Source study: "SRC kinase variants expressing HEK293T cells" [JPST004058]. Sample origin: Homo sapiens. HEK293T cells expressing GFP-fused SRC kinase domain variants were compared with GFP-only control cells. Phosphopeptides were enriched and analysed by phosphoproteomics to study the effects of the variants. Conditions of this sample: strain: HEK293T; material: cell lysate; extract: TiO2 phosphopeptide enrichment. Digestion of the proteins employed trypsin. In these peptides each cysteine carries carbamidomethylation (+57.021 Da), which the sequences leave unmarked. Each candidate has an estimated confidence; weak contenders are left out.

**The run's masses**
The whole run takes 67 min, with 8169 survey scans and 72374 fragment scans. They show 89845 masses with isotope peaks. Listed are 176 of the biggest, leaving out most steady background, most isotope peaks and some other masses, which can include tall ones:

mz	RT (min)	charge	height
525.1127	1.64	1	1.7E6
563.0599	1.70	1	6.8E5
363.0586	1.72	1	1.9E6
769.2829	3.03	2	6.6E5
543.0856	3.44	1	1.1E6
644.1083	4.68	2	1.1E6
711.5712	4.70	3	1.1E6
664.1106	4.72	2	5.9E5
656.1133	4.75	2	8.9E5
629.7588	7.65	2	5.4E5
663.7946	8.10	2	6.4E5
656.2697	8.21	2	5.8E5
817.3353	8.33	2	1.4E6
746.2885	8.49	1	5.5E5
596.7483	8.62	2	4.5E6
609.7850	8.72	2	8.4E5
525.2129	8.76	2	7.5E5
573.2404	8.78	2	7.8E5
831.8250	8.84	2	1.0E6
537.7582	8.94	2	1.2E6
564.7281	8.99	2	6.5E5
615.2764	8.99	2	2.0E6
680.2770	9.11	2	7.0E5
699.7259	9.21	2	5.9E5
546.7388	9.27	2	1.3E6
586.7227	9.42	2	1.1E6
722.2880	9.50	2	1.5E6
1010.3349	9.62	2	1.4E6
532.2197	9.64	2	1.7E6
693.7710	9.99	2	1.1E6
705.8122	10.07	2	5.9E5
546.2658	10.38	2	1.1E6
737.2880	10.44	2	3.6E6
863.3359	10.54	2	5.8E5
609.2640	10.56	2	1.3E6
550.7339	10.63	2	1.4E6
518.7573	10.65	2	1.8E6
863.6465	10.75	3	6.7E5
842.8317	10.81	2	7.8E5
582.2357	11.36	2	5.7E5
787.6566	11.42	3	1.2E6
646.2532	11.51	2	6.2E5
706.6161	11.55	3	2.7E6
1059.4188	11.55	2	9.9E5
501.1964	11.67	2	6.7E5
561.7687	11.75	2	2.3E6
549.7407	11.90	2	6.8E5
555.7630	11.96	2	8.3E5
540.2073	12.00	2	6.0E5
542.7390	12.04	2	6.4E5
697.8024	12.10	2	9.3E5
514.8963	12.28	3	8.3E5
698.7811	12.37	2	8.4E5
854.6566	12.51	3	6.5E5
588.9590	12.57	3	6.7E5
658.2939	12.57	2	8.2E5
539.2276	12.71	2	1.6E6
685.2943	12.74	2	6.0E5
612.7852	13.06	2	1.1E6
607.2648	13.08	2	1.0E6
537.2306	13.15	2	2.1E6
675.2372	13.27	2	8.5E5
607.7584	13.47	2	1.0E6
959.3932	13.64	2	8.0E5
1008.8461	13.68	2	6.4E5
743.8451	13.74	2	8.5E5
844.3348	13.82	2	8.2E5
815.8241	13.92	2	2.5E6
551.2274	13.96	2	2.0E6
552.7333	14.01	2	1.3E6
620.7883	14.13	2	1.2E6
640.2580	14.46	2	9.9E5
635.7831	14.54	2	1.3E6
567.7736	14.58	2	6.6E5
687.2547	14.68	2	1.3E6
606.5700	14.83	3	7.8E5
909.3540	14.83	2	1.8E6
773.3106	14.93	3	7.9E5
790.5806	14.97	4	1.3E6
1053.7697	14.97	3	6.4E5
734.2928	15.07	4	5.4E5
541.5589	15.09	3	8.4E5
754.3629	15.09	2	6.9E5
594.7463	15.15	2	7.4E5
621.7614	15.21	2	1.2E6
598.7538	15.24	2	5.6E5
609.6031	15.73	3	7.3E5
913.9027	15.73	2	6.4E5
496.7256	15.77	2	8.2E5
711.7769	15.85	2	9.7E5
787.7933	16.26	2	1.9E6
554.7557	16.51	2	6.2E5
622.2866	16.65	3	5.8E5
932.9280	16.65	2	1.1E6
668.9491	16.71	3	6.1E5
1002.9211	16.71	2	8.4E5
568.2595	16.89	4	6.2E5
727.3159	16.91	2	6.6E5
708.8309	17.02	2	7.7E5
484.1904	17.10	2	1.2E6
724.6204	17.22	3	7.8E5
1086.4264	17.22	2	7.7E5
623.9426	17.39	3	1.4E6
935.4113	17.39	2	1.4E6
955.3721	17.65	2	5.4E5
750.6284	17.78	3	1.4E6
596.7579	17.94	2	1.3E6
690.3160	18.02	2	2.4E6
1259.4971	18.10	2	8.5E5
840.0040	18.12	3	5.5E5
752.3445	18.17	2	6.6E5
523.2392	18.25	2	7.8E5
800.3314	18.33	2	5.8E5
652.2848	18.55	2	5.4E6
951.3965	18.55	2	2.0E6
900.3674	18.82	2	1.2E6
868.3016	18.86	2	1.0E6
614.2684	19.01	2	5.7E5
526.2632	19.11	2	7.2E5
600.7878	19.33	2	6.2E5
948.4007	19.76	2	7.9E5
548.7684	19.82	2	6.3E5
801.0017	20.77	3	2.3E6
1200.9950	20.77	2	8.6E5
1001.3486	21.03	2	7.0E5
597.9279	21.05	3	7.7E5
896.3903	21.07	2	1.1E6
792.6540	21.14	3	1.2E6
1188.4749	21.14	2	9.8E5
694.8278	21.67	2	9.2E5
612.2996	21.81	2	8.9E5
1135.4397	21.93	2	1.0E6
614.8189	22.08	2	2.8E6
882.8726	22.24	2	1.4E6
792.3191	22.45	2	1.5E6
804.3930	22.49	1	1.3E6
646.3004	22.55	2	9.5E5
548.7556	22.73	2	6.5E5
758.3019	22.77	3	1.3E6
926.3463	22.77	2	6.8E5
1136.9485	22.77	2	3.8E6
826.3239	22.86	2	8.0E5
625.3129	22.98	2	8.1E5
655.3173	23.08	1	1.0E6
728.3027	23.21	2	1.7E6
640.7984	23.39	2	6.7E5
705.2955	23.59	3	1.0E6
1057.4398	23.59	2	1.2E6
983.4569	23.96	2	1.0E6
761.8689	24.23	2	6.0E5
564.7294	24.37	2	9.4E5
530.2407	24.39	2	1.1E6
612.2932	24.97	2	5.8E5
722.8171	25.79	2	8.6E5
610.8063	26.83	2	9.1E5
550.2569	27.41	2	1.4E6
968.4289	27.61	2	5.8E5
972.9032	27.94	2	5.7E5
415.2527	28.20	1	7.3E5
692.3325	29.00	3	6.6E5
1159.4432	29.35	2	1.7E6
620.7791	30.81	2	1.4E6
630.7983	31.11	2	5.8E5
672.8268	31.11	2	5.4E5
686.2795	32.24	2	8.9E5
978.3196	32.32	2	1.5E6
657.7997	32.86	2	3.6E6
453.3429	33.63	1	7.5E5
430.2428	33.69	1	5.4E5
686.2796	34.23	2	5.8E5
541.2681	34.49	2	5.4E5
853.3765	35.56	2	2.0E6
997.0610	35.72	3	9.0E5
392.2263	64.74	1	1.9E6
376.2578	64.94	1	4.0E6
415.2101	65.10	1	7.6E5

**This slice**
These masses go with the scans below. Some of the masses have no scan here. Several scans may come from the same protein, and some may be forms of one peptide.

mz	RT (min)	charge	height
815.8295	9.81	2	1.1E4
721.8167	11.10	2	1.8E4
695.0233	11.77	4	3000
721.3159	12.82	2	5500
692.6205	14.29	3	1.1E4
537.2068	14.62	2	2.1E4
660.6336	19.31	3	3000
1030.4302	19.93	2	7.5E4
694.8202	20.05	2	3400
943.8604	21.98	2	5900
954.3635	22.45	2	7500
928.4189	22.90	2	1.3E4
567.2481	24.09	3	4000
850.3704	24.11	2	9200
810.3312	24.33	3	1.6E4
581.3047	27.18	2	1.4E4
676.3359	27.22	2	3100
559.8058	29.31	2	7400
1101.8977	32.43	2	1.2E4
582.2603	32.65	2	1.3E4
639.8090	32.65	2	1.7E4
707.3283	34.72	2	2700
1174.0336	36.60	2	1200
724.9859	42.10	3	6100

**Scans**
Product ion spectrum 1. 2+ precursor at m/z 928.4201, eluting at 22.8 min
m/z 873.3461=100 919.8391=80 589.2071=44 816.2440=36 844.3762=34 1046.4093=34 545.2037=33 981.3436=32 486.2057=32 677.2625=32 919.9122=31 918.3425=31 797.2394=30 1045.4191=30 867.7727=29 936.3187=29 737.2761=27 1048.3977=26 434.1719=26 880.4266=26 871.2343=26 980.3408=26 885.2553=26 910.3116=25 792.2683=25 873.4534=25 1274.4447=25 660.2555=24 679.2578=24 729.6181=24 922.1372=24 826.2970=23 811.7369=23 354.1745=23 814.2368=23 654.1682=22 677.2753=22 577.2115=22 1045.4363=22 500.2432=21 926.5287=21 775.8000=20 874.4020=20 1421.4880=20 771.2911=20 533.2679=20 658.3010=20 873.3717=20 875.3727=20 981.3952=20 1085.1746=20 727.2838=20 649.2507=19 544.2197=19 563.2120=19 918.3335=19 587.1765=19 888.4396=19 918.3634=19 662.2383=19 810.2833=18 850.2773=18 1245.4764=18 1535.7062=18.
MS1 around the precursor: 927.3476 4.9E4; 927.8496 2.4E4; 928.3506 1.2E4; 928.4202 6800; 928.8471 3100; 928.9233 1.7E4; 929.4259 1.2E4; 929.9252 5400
Matched peaks:
500.2432,b4
919.9122,precursor-NH3^2
Call: RLDDQES(+79.97)PVYAAQQR (40%); else RLDDQESPVY(+79.97)AAQQR (15%)
Protein: Paired amphipathic helix protein Sin3a (SIN3A, Q96ST3), if the peptide is right

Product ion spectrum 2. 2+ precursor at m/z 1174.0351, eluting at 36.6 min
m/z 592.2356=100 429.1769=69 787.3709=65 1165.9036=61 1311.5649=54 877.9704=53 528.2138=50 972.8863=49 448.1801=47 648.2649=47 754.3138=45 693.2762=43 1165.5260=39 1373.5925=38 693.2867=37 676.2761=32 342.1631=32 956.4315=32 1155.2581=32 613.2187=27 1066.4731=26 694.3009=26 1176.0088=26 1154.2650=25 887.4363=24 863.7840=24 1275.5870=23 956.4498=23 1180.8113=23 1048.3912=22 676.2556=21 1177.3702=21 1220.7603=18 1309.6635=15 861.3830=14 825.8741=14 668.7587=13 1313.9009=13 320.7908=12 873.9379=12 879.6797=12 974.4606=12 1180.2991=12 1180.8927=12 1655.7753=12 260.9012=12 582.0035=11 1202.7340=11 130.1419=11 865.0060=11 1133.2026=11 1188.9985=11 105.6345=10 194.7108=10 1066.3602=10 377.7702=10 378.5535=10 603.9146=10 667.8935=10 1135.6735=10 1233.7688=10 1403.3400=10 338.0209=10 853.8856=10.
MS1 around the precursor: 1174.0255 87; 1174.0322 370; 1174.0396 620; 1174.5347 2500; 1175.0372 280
Matched peaks:
1373.5925,y11
429.1769,b5
592.2356,b6 +Y
693.2867,b7 +T
861.3830,b9 +PA
974.4606,b10 +L
676.2556,b7-NH3
956.4498,b10-H2O
1165.5260,precursor-NH3^2
Call: EAGGNYTPALTEQEVY(+79.97)AQVAR (85%)
Protein: Paired amphipathic helix protein Sin3a (SIN3A, Q96ST3)

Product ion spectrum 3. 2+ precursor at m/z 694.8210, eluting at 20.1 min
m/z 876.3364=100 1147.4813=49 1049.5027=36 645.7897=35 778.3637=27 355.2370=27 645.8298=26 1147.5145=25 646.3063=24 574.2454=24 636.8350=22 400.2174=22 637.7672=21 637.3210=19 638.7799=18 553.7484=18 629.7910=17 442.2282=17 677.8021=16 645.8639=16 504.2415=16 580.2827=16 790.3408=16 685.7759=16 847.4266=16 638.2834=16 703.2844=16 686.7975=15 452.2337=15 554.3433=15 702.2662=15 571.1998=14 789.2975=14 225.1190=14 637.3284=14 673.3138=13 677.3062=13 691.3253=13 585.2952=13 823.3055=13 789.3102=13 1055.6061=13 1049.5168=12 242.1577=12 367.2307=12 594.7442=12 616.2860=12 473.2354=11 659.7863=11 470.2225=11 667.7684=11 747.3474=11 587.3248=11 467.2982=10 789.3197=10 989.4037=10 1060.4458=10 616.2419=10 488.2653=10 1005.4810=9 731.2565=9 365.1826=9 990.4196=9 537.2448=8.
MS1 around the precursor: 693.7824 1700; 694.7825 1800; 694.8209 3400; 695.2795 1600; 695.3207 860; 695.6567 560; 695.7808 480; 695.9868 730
Matched peaks:
702.2662,y6
789.2975,y7 +S
876.3364,y8 +S
989.4037,y9 +L
1060.4458,y10 +A
1147.4813,y11 +S
574.2454,y11^2
400.2174,b4
691.3253,y7-H3PO4
778.3637,y8-H3PO4
1049.5168,y11-H3PO4
225.1190,b2-NH3
645.8298,precursor-H3PO4^2
Call: LQSALSSSTS(+79.97)AEK (60%); else LQSALSSS(+79.97)TSAEK (25%); else LQSALSSST(+79.97)SAEK (10%)
Protein: Etoposide-induced protein 2.4 homolog (EI24, O14681)

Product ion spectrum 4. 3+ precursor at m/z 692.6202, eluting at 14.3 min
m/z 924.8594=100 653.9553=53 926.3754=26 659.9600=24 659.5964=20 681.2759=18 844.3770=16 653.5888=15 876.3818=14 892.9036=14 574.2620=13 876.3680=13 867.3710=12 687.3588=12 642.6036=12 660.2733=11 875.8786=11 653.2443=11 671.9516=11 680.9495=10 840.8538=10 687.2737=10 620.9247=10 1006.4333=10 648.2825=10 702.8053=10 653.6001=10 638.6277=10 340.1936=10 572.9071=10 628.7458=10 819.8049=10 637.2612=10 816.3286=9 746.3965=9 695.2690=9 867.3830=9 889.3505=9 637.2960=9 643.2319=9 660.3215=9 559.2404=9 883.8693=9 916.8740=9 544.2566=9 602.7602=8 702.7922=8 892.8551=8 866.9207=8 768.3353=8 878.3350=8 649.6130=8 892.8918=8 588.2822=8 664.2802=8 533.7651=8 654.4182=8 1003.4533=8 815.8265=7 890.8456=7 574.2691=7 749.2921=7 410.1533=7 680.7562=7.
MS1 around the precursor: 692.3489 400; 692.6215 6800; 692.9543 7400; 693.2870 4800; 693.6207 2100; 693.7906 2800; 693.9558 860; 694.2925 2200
Matched peaks:
749.2921,y6
878.3350,y7 +E
1006.4333,y8 +K
695.2690,y11^2 +SS(+79.97)E
815.8265,y13^2 +QI
889.3505,y14^2 +M(+15.99)
924.8594,y15^2 +A
659.5964,y16^3 +Q
574.2620,b5
687.3588,b6 +I
664.2802,b11^2
559.2404,y9-H2O^2
602.7602,y10-H3PO4^2
643.2319,y10-NH3^2
702.8053,y12-H3PO4^2
875.8786,y15-H3PO4^2
659.9600,precursor-H3PO4^3
816.3286,y13^2+i
876.3818,y15-H3PO4^2+i
Call: VQAM(+15.99)QISS(+79.97)EKEEDDNEK (65%); else VQAM(+15.99)QIS(+79.97)SEKEEDDNEK (35%)
Protein: Protein CDV3 homolog (CDV3, Q9UKY7)

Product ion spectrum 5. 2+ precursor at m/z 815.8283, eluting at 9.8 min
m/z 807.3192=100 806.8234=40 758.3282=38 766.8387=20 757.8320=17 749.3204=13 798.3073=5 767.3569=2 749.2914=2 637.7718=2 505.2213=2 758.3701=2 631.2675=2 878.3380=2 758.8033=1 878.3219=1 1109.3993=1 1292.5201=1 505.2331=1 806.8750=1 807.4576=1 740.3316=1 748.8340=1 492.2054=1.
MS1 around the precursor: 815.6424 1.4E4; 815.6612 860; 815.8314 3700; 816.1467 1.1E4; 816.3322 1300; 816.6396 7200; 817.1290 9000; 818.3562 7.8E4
Matched peaks:
505.2213,y4
749.2914,y6 +ED
878.3380,y7 +E
1109.3993,b9-NH3
766.8387,precursor-H3PO4^2
806.8234,precursor-H2O^2
807.3192,precursor-NH3^2
Call: QIS(+79.97)SEKEEDDNEK (45%); else QISS(+79.97)EKEEDDNEK (45%)
Protein: Protein CDV3 homolog (CDV3, Q9UKY7)

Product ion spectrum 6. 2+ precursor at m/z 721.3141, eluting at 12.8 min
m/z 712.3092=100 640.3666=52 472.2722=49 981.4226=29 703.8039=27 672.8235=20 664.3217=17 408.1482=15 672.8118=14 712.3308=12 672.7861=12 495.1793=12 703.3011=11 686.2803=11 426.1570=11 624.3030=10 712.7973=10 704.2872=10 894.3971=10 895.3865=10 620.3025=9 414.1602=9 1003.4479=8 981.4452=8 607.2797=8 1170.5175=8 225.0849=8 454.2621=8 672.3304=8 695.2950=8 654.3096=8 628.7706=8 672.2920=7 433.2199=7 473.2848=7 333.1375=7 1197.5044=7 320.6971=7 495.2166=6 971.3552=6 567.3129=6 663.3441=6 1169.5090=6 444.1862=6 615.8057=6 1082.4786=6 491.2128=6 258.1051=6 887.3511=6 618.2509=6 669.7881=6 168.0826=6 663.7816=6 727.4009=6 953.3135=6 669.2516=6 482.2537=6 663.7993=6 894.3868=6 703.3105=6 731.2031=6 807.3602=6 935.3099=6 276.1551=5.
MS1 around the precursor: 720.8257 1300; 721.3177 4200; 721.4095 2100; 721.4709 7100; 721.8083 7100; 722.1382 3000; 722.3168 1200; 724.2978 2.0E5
Matched peaks:
276.1551,y2 +EK
472.2722,y4 +PV
640.3666,y6 +PA
727.4009,y7 +S
894.3971,y8 +S(+79.97)
981.4226,y9 +S
491.2128,y9^2
1082.4786,y10 +T
1169.5090,y11 +S
628.7706,y12^2 +S
454.2621,y4-H2O
704.2872,b8-H3PO4
953.3135,b10-NH3
672.3304,precursor-H3PO4^2
712.3092,precursor-H2O^2
712.7973,precursor-NH3^2
333.1375,internal GSST
1170.5175,y11+i
Call: QGSSTSS(+79.97)SPAPVEK (50%); else QGSSTSSS(+79.97)PAPVEK (45%); else QGSSTS(+79.97)SSPAPVEK (5%)
Protein: Protein MON2 homolog (MON2, Q7Z3U7)

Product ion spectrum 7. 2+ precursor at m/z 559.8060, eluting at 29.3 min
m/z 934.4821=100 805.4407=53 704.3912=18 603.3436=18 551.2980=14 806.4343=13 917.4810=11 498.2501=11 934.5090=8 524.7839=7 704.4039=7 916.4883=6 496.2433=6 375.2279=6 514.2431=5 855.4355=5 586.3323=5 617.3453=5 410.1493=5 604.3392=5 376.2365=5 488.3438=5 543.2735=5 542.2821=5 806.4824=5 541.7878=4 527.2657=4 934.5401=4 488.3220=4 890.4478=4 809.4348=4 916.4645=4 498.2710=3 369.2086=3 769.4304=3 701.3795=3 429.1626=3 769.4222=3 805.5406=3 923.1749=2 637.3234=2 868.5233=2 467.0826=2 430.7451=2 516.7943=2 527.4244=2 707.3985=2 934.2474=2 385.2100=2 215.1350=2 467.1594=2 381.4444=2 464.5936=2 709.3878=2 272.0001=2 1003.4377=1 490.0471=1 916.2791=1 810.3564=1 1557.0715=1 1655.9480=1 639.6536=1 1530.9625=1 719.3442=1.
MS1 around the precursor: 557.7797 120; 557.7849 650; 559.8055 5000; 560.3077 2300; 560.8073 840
Matched peaks:
488.3220,y4
603.3436,y5 +D
704.3912,y6 +T
805.4407,y7 +T
934.4821,y8 +E
916.4645,y8-H2O
498.2501,b5-H2O
551.2980,precursor-NH3^2
Call: AIETTDIISR (99%)
Protein: Serine/threonine-protein phosphatase PGAM5, mitochondrial (PGAM5, Q96HS1)

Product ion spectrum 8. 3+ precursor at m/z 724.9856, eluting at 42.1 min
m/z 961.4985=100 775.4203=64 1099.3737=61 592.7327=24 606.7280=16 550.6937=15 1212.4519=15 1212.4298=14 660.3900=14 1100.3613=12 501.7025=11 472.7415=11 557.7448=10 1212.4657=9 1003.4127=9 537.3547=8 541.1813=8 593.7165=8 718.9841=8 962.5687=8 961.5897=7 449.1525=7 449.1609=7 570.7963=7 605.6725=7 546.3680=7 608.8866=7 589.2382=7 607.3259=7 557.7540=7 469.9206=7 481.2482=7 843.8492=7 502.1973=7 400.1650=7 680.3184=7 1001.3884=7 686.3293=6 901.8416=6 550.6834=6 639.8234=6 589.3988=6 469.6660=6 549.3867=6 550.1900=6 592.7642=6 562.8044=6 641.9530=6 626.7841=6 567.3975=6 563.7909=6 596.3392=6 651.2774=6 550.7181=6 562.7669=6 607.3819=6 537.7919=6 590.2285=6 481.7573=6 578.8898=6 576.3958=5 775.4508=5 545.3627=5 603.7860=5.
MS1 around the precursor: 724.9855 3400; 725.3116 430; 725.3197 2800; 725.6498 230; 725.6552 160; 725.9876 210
Matched peaks:
545.3627,y5
660.3900,y6 +D
775.4203,y7 +D
961.4985,y8 +W
481.2482,y8^2
537.7919,y9^2 +I
449.1609,b8^2
1099.3737,b10 +SD
550.1900,b10^2
1212.4519,b11 +I
606.7280,b11^2
472.7415,y8-NH3^2
400.1650,b8-H3PO4^2
1001.3884,b10-H3PO4
541.1813,b10-H2O^2
557.7448,b11-H3PO4^2
718.9841,precursor-H2O^3
Call: RGTGQS(+79.97)DDSDIWDDTALIK (65%); else RGT(+79.97)GQSDDSDIWDDTALIK (15%); else RGTGQSDDS(+79.97)DIWDDTALIK (10%)
Protein: Survival motor neuron protein (SMN1, Q16637)

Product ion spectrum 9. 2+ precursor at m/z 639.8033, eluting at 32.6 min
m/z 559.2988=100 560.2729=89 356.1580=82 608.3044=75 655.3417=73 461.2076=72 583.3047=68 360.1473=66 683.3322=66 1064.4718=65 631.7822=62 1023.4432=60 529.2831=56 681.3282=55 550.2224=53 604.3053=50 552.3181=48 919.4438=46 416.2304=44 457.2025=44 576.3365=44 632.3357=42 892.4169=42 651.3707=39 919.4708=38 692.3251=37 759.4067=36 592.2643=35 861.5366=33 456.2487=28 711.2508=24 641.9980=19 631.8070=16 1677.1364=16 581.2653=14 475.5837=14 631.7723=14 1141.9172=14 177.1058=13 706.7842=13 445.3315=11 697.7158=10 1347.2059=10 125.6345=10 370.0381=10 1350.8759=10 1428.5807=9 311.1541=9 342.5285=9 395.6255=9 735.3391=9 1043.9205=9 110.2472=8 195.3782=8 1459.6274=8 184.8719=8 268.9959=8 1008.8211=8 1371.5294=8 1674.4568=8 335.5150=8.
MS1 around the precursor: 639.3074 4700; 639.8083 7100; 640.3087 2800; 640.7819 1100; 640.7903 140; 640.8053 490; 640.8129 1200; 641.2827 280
Matched peaks:
456.2487,y4
892.4169,y8
1064.4718,y10 +GD
692.3251,b7
Call: TLGDTGFMPPDK (65%)
Protein: Serine/threonine-protein phosphatase PGAM5, mitochondrial (PGAM5, Q96HS1), if the peptide is right

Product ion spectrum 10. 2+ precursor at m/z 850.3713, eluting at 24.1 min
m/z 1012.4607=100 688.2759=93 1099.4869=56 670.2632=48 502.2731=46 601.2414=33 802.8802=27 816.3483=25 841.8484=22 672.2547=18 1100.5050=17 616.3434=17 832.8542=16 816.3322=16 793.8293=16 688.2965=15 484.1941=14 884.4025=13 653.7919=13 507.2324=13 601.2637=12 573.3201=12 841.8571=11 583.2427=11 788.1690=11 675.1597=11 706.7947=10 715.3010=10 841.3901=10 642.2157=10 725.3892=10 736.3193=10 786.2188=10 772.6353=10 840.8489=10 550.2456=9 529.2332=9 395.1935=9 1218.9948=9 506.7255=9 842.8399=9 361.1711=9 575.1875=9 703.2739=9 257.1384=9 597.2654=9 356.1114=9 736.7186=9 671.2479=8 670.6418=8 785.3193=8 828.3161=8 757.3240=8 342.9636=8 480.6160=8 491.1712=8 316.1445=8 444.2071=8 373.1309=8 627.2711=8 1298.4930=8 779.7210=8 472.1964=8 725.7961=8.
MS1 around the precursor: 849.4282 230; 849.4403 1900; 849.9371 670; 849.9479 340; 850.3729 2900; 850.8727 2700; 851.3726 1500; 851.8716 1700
Matched peaks:
502.2731,y4
573.3201,y5 +A
816.3322,y6 +Y(+79.97)
1012.4607,y8 +PV
506.7255,y8^2
1099.4869,y9 +S
550.2456,y9^2
736.3193,y12^2 +DQE
793.8293,y13^2 +D
472.1964,b4
601.2414,b5 +E
688.2759,b6 +S
785.3193,b7 +P
884.4025,b8 +V
583.2427,b5-H2O
670.2632,b6-H2O
671.2479,b6-NH3
316.1445,a3
444.2071,a4
841.8571,precursor-NH3^2
373.1309,internal DQE
Call: LDDQESPVY(+79.97)AAQQR (99%)
Protein: Paired amphipathic helix protein Sin3a (SIN3A, Q96ST3)

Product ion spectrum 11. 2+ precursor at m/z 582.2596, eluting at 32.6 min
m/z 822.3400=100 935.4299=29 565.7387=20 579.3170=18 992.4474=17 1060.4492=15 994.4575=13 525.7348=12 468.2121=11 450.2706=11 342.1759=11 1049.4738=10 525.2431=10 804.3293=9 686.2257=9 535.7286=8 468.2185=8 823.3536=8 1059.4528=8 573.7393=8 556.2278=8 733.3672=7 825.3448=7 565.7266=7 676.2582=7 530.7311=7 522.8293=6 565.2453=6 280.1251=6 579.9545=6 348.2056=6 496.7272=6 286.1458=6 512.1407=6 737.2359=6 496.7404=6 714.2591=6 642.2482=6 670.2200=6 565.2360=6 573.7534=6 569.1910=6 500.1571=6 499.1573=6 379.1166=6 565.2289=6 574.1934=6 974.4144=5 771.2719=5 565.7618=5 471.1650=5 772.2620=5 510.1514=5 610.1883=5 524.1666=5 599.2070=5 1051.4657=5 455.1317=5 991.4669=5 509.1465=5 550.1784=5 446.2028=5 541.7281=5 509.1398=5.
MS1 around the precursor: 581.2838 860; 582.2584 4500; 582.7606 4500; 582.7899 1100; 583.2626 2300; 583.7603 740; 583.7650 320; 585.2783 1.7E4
Matched peaks:
450.2706,y4
579.3170,y5 +E
822.3400,y6 +Y(+79.97)
935.4299,y7 +I
468.2185,y7^2
992.4474,y8 +G
496.7272,y8^2
1049.4738,y9 +G
525.2431,y9^2
342.1759,b4
714.2591,b6 +Y(+79.97)E
771.2719,b7 +G
804.3293,y6-H2O
573.7534,precursor-NH3^2
471.1650,internal GGIY(+79.97)
Call: NGGIY(+79.97)EGVFK (99%)
Protein: Ataxin-2 (ATXN2, Q99700)

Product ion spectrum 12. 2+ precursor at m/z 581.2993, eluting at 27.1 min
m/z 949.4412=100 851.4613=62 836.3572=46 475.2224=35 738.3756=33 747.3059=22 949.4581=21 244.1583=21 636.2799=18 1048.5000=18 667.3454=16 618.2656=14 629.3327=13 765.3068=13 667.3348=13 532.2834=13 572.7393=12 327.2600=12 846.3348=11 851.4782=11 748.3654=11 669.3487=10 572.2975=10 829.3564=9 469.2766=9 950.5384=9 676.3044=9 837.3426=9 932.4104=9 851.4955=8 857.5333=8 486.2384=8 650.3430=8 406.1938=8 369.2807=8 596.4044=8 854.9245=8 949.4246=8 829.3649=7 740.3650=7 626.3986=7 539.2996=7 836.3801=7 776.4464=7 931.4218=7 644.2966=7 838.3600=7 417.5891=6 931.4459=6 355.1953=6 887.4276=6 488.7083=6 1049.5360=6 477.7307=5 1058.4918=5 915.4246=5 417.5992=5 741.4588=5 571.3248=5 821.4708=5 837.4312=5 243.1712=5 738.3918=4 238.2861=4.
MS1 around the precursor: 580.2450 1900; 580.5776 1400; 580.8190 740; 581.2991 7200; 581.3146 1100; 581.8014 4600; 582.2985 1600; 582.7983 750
Matched peaks:
469.2766,y4
636.2799,y5 +S(+79.97)
765.3068,y6 +E
836.3572,y7 +A
949.4412,y8 +L
475.2224,y8^2
1048.5000,y9 +V
355.1953,y3-NH3
618.2656,y5-H2O
667.3454,y6-H3PO4
747.3059,y6-H2O
738.3756,y7-H3PO4
851.4613,y8-H3PO4
931.4218,y8-H2O
932.4104,y8-NH3
950.5384,y9-H3PO4
572.2975,precursor-H2O^2
Call: LVLAES(+79.97)PQPK (99%)
Protein: Protein FAM193A (FAM193A, P78312)

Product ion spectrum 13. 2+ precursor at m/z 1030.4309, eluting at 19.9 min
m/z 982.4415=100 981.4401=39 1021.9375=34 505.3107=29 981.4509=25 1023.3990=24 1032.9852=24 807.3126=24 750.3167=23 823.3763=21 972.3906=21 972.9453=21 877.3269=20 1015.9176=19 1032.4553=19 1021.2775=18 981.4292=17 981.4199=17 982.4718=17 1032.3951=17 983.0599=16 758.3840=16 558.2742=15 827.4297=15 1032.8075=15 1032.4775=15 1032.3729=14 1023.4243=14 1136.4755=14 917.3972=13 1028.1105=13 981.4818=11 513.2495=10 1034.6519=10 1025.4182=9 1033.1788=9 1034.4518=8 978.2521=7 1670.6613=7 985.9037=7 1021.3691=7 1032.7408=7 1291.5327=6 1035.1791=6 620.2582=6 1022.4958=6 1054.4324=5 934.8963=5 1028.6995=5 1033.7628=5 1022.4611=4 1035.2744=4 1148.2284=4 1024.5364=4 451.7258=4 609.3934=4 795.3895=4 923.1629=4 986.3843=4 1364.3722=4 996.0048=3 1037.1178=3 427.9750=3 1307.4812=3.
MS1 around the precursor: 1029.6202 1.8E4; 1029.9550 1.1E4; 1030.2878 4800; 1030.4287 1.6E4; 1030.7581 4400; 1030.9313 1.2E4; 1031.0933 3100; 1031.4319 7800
Matched peaks:
620.2582,y5
558.2742,b5
758.3840,b7 +IS
1054.4324,b9 +S(+79.97)E
1670.6613,b14
1291.5327,y11-H3PO4
807.3126,y13-NH3^2
972.3906,y16-NH3^2
981.4401,precursor-H3PO4^2
Call: VQAMQISS(+79.97)EKEEDDNEK (50%); else VQAMQIS(+79.97)SEKEEDDNEK (40%)
Protein: Protein CDV3 homolog (CDV3, Q9UKY7)

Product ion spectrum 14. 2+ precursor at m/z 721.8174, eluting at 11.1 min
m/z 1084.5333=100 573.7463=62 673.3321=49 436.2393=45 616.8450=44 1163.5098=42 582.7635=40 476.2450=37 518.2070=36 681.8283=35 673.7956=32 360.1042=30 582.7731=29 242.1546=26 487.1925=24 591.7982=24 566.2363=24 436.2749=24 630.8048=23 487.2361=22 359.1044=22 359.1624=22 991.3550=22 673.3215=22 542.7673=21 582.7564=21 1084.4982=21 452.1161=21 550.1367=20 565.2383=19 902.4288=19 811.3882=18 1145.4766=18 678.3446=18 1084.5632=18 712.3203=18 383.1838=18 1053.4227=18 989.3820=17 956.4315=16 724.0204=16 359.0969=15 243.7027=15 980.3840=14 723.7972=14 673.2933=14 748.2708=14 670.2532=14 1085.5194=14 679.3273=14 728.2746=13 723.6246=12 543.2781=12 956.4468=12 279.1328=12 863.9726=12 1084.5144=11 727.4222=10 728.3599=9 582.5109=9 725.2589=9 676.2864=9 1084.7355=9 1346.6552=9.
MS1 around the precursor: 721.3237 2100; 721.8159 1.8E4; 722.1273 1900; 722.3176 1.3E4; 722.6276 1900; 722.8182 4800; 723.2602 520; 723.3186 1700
Matched peaks:
487.1925,y3 +PY(+79.97)K
1084.4982,y11
359.1624,b4
956.4468,b12
Call: SPSSGSGGGGPKPY(+79.97)K (60%)
Protein: Zinc finger protein 777 (ZNF777, Q9ULD5), if the peptide is right

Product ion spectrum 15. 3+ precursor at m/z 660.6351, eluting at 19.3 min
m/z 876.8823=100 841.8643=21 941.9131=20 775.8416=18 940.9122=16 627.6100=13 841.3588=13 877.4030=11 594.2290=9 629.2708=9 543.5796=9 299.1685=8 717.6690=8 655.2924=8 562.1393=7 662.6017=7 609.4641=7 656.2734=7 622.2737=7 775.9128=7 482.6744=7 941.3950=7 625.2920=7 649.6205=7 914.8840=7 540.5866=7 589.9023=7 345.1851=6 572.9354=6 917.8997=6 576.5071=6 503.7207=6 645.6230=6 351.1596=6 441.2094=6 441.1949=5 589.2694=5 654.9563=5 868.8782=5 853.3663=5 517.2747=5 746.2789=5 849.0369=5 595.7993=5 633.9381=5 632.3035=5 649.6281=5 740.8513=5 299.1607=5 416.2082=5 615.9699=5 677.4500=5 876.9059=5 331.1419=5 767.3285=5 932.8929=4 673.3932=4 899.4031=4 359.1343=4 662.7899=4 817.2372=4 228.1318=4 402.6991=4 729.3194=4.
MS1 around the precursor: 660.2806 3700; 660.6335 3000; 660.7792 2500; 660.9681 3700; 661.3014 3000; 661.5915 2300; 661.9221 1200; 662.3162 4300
Matched peaks:
503.7207,y8^2
775.8416,y13^2
841.3588,y14^2 +M
876.8823,y15^2 +A
940.9122,y16^2 +Q
627.6100,y16^3
228.1318,b2 +VQ
299.1685,b3 +A
767.3285,y13-NH3^2
729.3194,b13-H2O^2
654.9563,precursor-NH3^3
331.1419,internal QAM
655.2924,precursor-NH3^3+i
841.8643,y14^2+i
Call: VQAMQISSEKEEDDNEK (90%)
Protein: Protein CDV3 homolog (CDV3, Q9UKY7)

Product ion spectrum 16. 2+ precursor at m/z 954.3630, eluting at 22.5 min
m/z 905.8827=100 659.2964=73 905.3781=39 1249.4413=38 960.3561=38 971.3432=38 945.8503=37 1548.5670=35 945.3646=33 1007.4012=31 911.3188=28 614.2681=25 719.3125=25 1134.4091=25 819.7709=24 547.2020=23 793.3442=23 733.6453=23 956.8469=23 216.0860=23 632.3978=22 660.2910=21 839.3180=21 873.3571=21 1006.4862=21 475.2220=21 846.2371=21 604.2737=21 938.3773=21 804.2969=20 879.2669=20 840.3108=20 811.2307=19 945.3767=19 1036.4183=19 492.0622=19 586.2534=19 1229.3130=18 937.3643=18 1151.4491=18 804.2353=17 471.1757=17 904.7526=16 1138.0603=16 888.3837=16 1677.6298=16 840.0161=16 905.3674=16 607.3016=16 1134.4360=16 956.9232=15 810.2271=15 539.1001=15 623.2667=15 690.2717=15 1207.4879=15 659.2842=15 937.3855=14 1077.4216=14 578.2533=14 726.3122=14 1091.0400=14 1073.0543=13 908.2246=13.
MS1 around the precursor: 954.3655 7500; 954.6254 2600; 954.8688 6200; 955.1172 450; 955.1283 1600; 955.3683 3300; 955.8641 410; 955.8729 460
Matched peaks:
475.2220,y4
604.2737,y5 +E
971.3432,y8 +S(+79.97)AE
1134.4091,y9 +Y
1249.4413,y10 +D
1548.5670,y13 +GEI
1677.6298,y14 +E
839.3180,y14^2
659.2842,b6
937.3855,b8 +DY
586.2534,y5-H2O
873.3571,y8-H3PO4
1036.4183,y9-H3PO4
1151.4491,y10-H3PO4
1077.4216,b10-H3PO4
905.3781,precursor-H3PO4^2
945.3646,precursor-H2O^2
945.8503,precursor-NH3^2
Call: TEEGEIDYS(+79.97)AEEGENR (85%); else TEEGEIDY(+79.97)SAEEGENR (15%)
Protein: Heterogeneous nuclear ribonucleoprotein L-like (HNRNPLL, Q8WVV9)

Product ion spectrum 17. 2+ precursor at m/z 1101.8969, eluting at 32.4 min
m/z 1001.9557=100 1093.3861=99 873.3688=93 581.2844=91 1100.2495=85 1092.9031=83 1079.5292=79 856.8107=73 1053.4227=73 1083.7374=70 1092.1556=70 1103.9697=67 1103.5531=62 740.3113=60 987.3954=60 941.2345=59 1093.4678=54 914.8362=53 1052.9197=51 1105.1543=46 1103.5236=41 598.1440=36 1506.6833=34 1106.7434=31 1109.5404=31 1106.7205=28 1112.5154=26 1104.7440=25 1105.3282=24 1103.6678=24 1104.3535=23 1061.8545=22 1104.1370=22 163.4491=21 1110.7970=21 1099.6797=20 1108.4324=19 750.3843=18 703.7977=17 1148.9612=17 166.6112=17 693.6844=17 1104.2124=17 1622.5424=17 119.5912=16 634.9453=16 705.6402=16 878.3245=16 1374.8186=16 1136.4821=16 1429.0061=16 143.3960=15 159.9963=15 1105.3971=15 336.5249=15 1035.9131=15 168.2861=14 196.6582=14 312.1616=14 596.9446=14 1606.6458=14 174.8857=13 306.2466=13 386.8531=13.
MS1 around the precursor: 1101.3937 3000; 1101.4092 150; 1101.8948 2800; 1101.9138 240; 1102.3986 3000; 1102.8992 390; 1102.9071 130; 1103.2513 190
Matched peaks: none
Call: no peptide assigned

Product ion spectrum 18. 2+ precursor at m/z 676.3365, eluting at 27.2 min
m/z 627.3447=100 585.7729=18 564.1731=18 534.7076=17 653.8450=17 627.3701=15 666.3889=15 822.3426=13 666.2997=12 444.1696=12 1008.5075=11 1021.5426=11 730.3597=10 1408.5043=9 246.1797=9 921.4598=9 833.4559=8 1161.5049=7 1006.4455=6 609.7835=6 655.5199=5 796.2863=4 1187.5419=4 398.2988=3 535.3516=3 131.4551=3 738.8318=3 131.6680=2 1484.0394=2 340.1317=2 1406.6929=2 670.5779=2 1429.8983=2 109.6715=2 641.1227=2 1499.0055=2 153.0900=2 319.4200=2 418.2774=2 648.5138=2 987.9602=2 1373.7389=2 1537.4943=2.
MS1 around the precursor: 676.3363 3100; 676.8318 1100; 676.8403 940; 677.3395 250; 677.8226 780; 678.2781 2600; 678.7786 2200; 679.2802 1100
Matched peaks: none
Call: no peptide assigned

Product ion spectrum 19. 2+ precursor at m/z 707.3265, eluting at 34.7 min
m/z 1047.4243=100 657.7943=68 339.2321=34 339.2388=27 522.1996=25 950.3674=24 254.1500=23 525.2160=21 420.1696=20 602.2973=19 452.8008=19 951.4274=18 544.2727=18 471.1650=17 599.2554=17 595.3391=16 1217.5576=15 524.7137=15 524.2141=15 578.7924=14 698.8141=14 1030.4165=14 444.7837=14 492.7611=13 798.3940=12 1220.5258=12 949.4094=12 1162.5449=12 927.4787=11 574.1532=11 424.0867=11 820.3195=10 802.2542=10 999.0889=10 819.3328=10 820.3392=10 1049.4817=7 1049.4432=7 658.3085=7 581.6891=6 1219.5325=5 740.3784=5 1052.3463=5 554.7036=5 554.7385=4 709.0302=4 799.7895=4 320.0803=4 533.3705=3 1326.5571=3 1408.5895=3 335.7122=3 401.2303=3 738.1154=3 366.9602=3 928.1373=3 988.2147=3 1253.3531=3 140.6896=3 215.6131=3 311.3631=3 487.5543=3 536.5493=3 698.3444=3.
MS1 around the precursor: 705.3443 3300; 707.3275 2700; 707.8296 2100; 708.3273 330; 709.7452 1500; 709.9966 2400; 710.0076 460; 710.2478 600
Matched peaks:
819.3328,y6
950.3674,y7 +M
1047.4243,y8 +P
524.2141,y8^2
657.7943,y11^2 +PGL
254.1500,b3 +VPG
599.2554,y4-H2O
698.8141,precursor-NH3^2
471.1650,internal QY(+79.97)V
574.1532,internal SDQY(+79.97)
802.2542,internal PMSDQY(+79.97)
524.7137,y8^2+i
820.3392,y6+i
Call: VPGLPMSDQY(+79.97)VK (90%)
Protein: Isoform 2 of AP-3 complex subunit delta-1 (AP3D1, O14617-2) (or a close relative)

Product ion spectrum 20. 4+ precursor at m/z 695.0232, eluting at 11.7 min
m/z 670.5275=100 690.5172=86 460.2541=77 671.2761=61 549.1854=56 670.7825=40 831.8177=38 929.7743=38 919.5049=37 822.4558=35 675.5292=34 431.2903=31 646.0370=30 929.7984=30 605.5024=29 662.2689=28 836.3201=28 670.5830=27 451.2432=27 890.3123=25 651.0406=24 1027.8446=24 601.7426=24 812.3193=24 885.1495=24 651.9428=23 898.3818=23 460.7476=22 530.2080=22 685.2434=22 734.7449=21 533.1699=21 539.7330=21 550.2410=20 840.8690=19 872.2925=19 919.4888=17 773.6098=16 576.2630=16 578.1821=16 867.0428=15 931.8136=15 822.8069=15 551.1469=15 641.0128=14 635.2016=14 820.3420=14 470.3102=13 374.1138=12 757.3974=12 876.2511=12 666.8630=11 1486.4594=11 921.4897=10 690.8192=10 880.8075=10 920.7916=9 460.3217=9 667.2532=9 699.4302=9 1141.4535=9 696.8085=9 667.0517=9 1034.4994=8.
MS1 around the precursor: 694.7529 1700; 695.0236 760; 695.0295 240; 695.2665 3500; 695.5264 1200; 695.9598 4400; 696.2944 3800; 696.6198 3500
Matched peaks:
822.4558,y7
919.5049,y8 +P
460.2541,y8^2
840.8690,y15^2
898.3818,y16^2 +D
549.1854,b9^2
635.2016,b11^2 +GD
872.2925,b15^2
929.7984,b16^2 +D
773.6098,b20^3
451.2432,y8-H2O^2
880.8075,b16-H3PO4^2
920.7916,b16-H2O^2
670.5275,precursor-H3PO4^4
690.5172,precursor-H2O^4
670.7825,precursor-H3PO4^4+i
Call: DRPHAS(+79.97)GT(+79.97)DGDESEEDPPEHKPSK (80%); else DRPHAS(+79.97)GTDGDES(+79.97)EEDPPEHKPSK (5%)
Protein: Trimethylguanosine synthase (TGS1, Q96RS0)

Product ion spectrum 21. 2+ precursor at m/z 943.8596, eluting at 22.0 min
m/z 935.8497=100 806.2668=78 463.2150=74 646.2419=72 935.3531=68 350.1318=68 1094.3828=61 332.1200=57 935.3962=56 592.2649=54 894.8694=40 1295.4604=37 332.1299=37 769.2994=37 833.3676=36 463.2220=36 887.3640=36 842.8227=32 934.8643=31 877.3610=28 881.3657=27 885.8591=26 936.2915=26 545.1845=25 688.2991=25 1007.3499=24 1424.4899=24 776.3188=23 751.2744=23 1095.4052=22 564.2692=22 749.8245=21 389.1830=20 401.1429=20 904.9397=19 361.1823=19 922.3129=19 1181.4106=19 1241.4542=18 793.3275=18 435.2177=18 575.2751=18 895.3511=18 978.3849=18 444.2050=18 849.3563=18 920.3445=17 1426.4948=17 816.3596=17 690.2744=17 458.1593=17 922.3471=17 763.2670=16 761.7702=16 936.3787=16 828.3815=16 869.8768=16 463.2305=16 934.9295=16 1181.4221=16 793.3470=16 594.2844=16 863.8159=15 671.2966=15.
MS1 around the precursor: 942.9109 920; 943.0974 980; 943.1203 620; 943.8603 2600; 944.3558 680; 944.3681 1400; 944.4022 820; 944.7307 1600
Matched peaks:
401.1429,y3 +SS(+79.97)K
458.1593,y4 +G
646.2419,y6 +TS
806.2668,y7 +C
1007.3499,y9 +SN
1094.3828,y10 +S
1181.4106,y11 +S
1295.4604,y12 +N
1424.4899,y13 +E
769.2994,y14^2 +I
842.8227,y15^2 +F
350.1318,b3 +DSF
463.2220,b4 +I
592.2649,b5 +E
793.3275,b7 +NS
1241.4542,b11
332.1200,b3-H2O
688.2991,b6-H2O
776.3188,b7-NH3
894.8694,precursor-H3PO4^2
934.8643,precursor-H2O^2
935.3531,precursor-NH3^2
444.2050,internal IENS
935.8497,precursor-NH3^2+i
Call: DSFIENSSSNCTSGSS(+79.97)K (50%); else DSFIENSSSNCTSGS(+79.97)SK (45%); else DSFIENSSSNCTS(+79.97)GSSK (5%)
Protein: Ataxin-2 (ATXN2, Q99700)

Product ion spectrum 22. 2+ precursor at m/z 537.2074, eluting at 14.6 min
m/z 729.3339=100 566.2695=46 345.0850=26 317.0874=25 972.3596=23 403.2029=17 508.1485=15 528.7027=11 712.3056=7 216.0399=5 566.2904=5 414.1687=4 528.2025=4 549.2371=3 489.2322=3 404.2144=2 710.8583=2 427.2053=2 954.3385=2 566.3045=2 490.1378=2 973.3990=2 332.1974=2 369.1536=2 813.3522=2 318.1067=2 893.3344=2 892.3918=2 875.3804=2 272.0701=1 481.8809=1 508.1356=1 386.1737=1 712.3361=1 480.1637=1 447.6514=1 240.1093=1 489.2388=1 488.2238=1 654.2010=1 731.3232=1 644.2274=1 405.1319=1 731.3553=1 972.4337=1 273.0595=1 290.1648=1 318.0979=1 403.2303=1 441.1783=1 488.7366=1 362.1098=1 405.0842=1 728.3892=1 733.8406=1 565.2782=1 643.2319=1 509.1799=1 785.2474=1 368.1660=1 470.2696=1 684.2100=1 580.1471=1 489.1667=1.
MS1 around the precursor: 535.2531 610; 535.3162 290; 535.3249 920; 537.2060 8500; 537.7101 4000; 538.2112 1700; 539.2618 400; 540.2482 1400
Matched peaks:
403.2029,y3 +NNR
566.2695,y4 +Y
729.3339,y5 +Y
972.3596,y6 +Y(+79.97)
345.0850,b2 +TY(+79.97)
508.1485,b3 +Y
785.2474,b5 +YN
386.1737,y3-NH3
549.2371,y4-NH3
712.3056,y5-NH3
490.1378,b3-H2O
317.0874,a2
488.2238,precursor-H3PO4^2
528.2025,precursor-H2O^2
528.7027,precursor-NH3^2
441.1783,internal YYN
684.2100,internal Y(+79.97)YYN
Call: TY(+79.97)YYNNR (99%)
Protein: Transcription elongation regulator 1 (TCERG1, O14776)

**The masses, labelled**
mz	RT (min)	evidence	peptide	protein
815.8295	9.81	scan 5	QIS(+79.97)SEKEEDDNEK (site uncertain)	CDV3
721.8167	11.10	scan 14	SPSSGSGGGGPKPY(+79.97)K (uncertain)	ZNF777, if the peptide is right
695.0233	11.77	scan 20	DRPHAS(+79.97)GT(+79.97)DGDESEEDPPEHKPSK (site uncertain)	TGS1
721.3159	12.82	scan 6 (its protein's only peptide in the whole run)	QGSSTSS(+79.97)SPAPVEK (site uncertain)	MON2 (rests on one peptide)
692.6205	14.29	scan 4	VQAM(+15.99)QISS(+79.97)EKEEDDNEK (site uncertain)	CDV3
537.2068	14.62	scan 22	TY(+79.97)YYNNR	TCERG1
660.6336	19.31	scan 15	VQAMQISSEKEEDDNEK	CDV3
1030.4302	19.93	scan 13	VQAMQISS(+79.97)EKEEDDNEK (site uncertain)	CDV3
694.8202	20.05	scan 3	LQSALSSSTS(+79.97)AEK (site uncertain)	EI24
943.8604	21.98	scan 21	DSFIENSSSNCTSGSS(+79.97)K (site uncertain)	ATXN2
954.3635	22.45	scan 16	TEEGEIDYS(+79.97)AEEGENR (site uncertain)	HNRNPLL
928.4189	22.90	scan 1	RLDDQES(+79.97)PVYAAQQR (only a guess)	SIN3A, if the peptide is right
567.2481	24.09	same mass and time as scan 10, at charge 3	LDDQESPVY(+79.97)AAQQR	SIN3A
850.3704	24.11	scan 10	LDDQESPVY(+79.97)AAQQR	SIN3A
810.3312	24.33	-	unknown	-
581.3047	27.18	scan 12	LVLAES(+79.97)PQPK	FAM193A
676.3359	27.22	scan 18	unknown	-
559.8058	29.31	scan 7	AIETTDIISR	PGAM5
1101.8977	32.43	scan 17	unknown	-
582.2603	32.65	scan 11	NGGIY(+79.97)EGVFK	ATXN2
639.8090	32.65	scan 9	TLGDTGFMPPDK (uncertain)	PGAM5, if the peptide is right
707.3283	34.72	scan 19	VPGLPMSDQY(+79.97)VK	AP3D1 (or a close relative)
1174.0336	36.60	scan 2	EAGGNYTPALTEQEVY(+79.97)AQVAR	SIN3A
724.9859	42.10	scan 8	RGTGQS(+79.97)DDSDIWDDTALIK (site uncertain)	SMN1

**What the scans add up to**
- Scans 2 and 10: 2 peptides of Paired amphipathic helix protein Sin3a (SIN3A, Q96ST3). These scans cover residues 5-18 and 344-364 of its 1273 residues. Scan 1 may belong here too.
- Scans 4, 5, 13 and 15: 2 peptides of Protein CDV3 homolog (CDV3, Q9UKY7). These scans cover residues 100-116 of its 258 residues.
- Scans 11 and 21: 2 peptides of Ataxin-2 (ATXN2, Q99700). These scans cover residues 286-295 and 842-858 of its 1313 residues.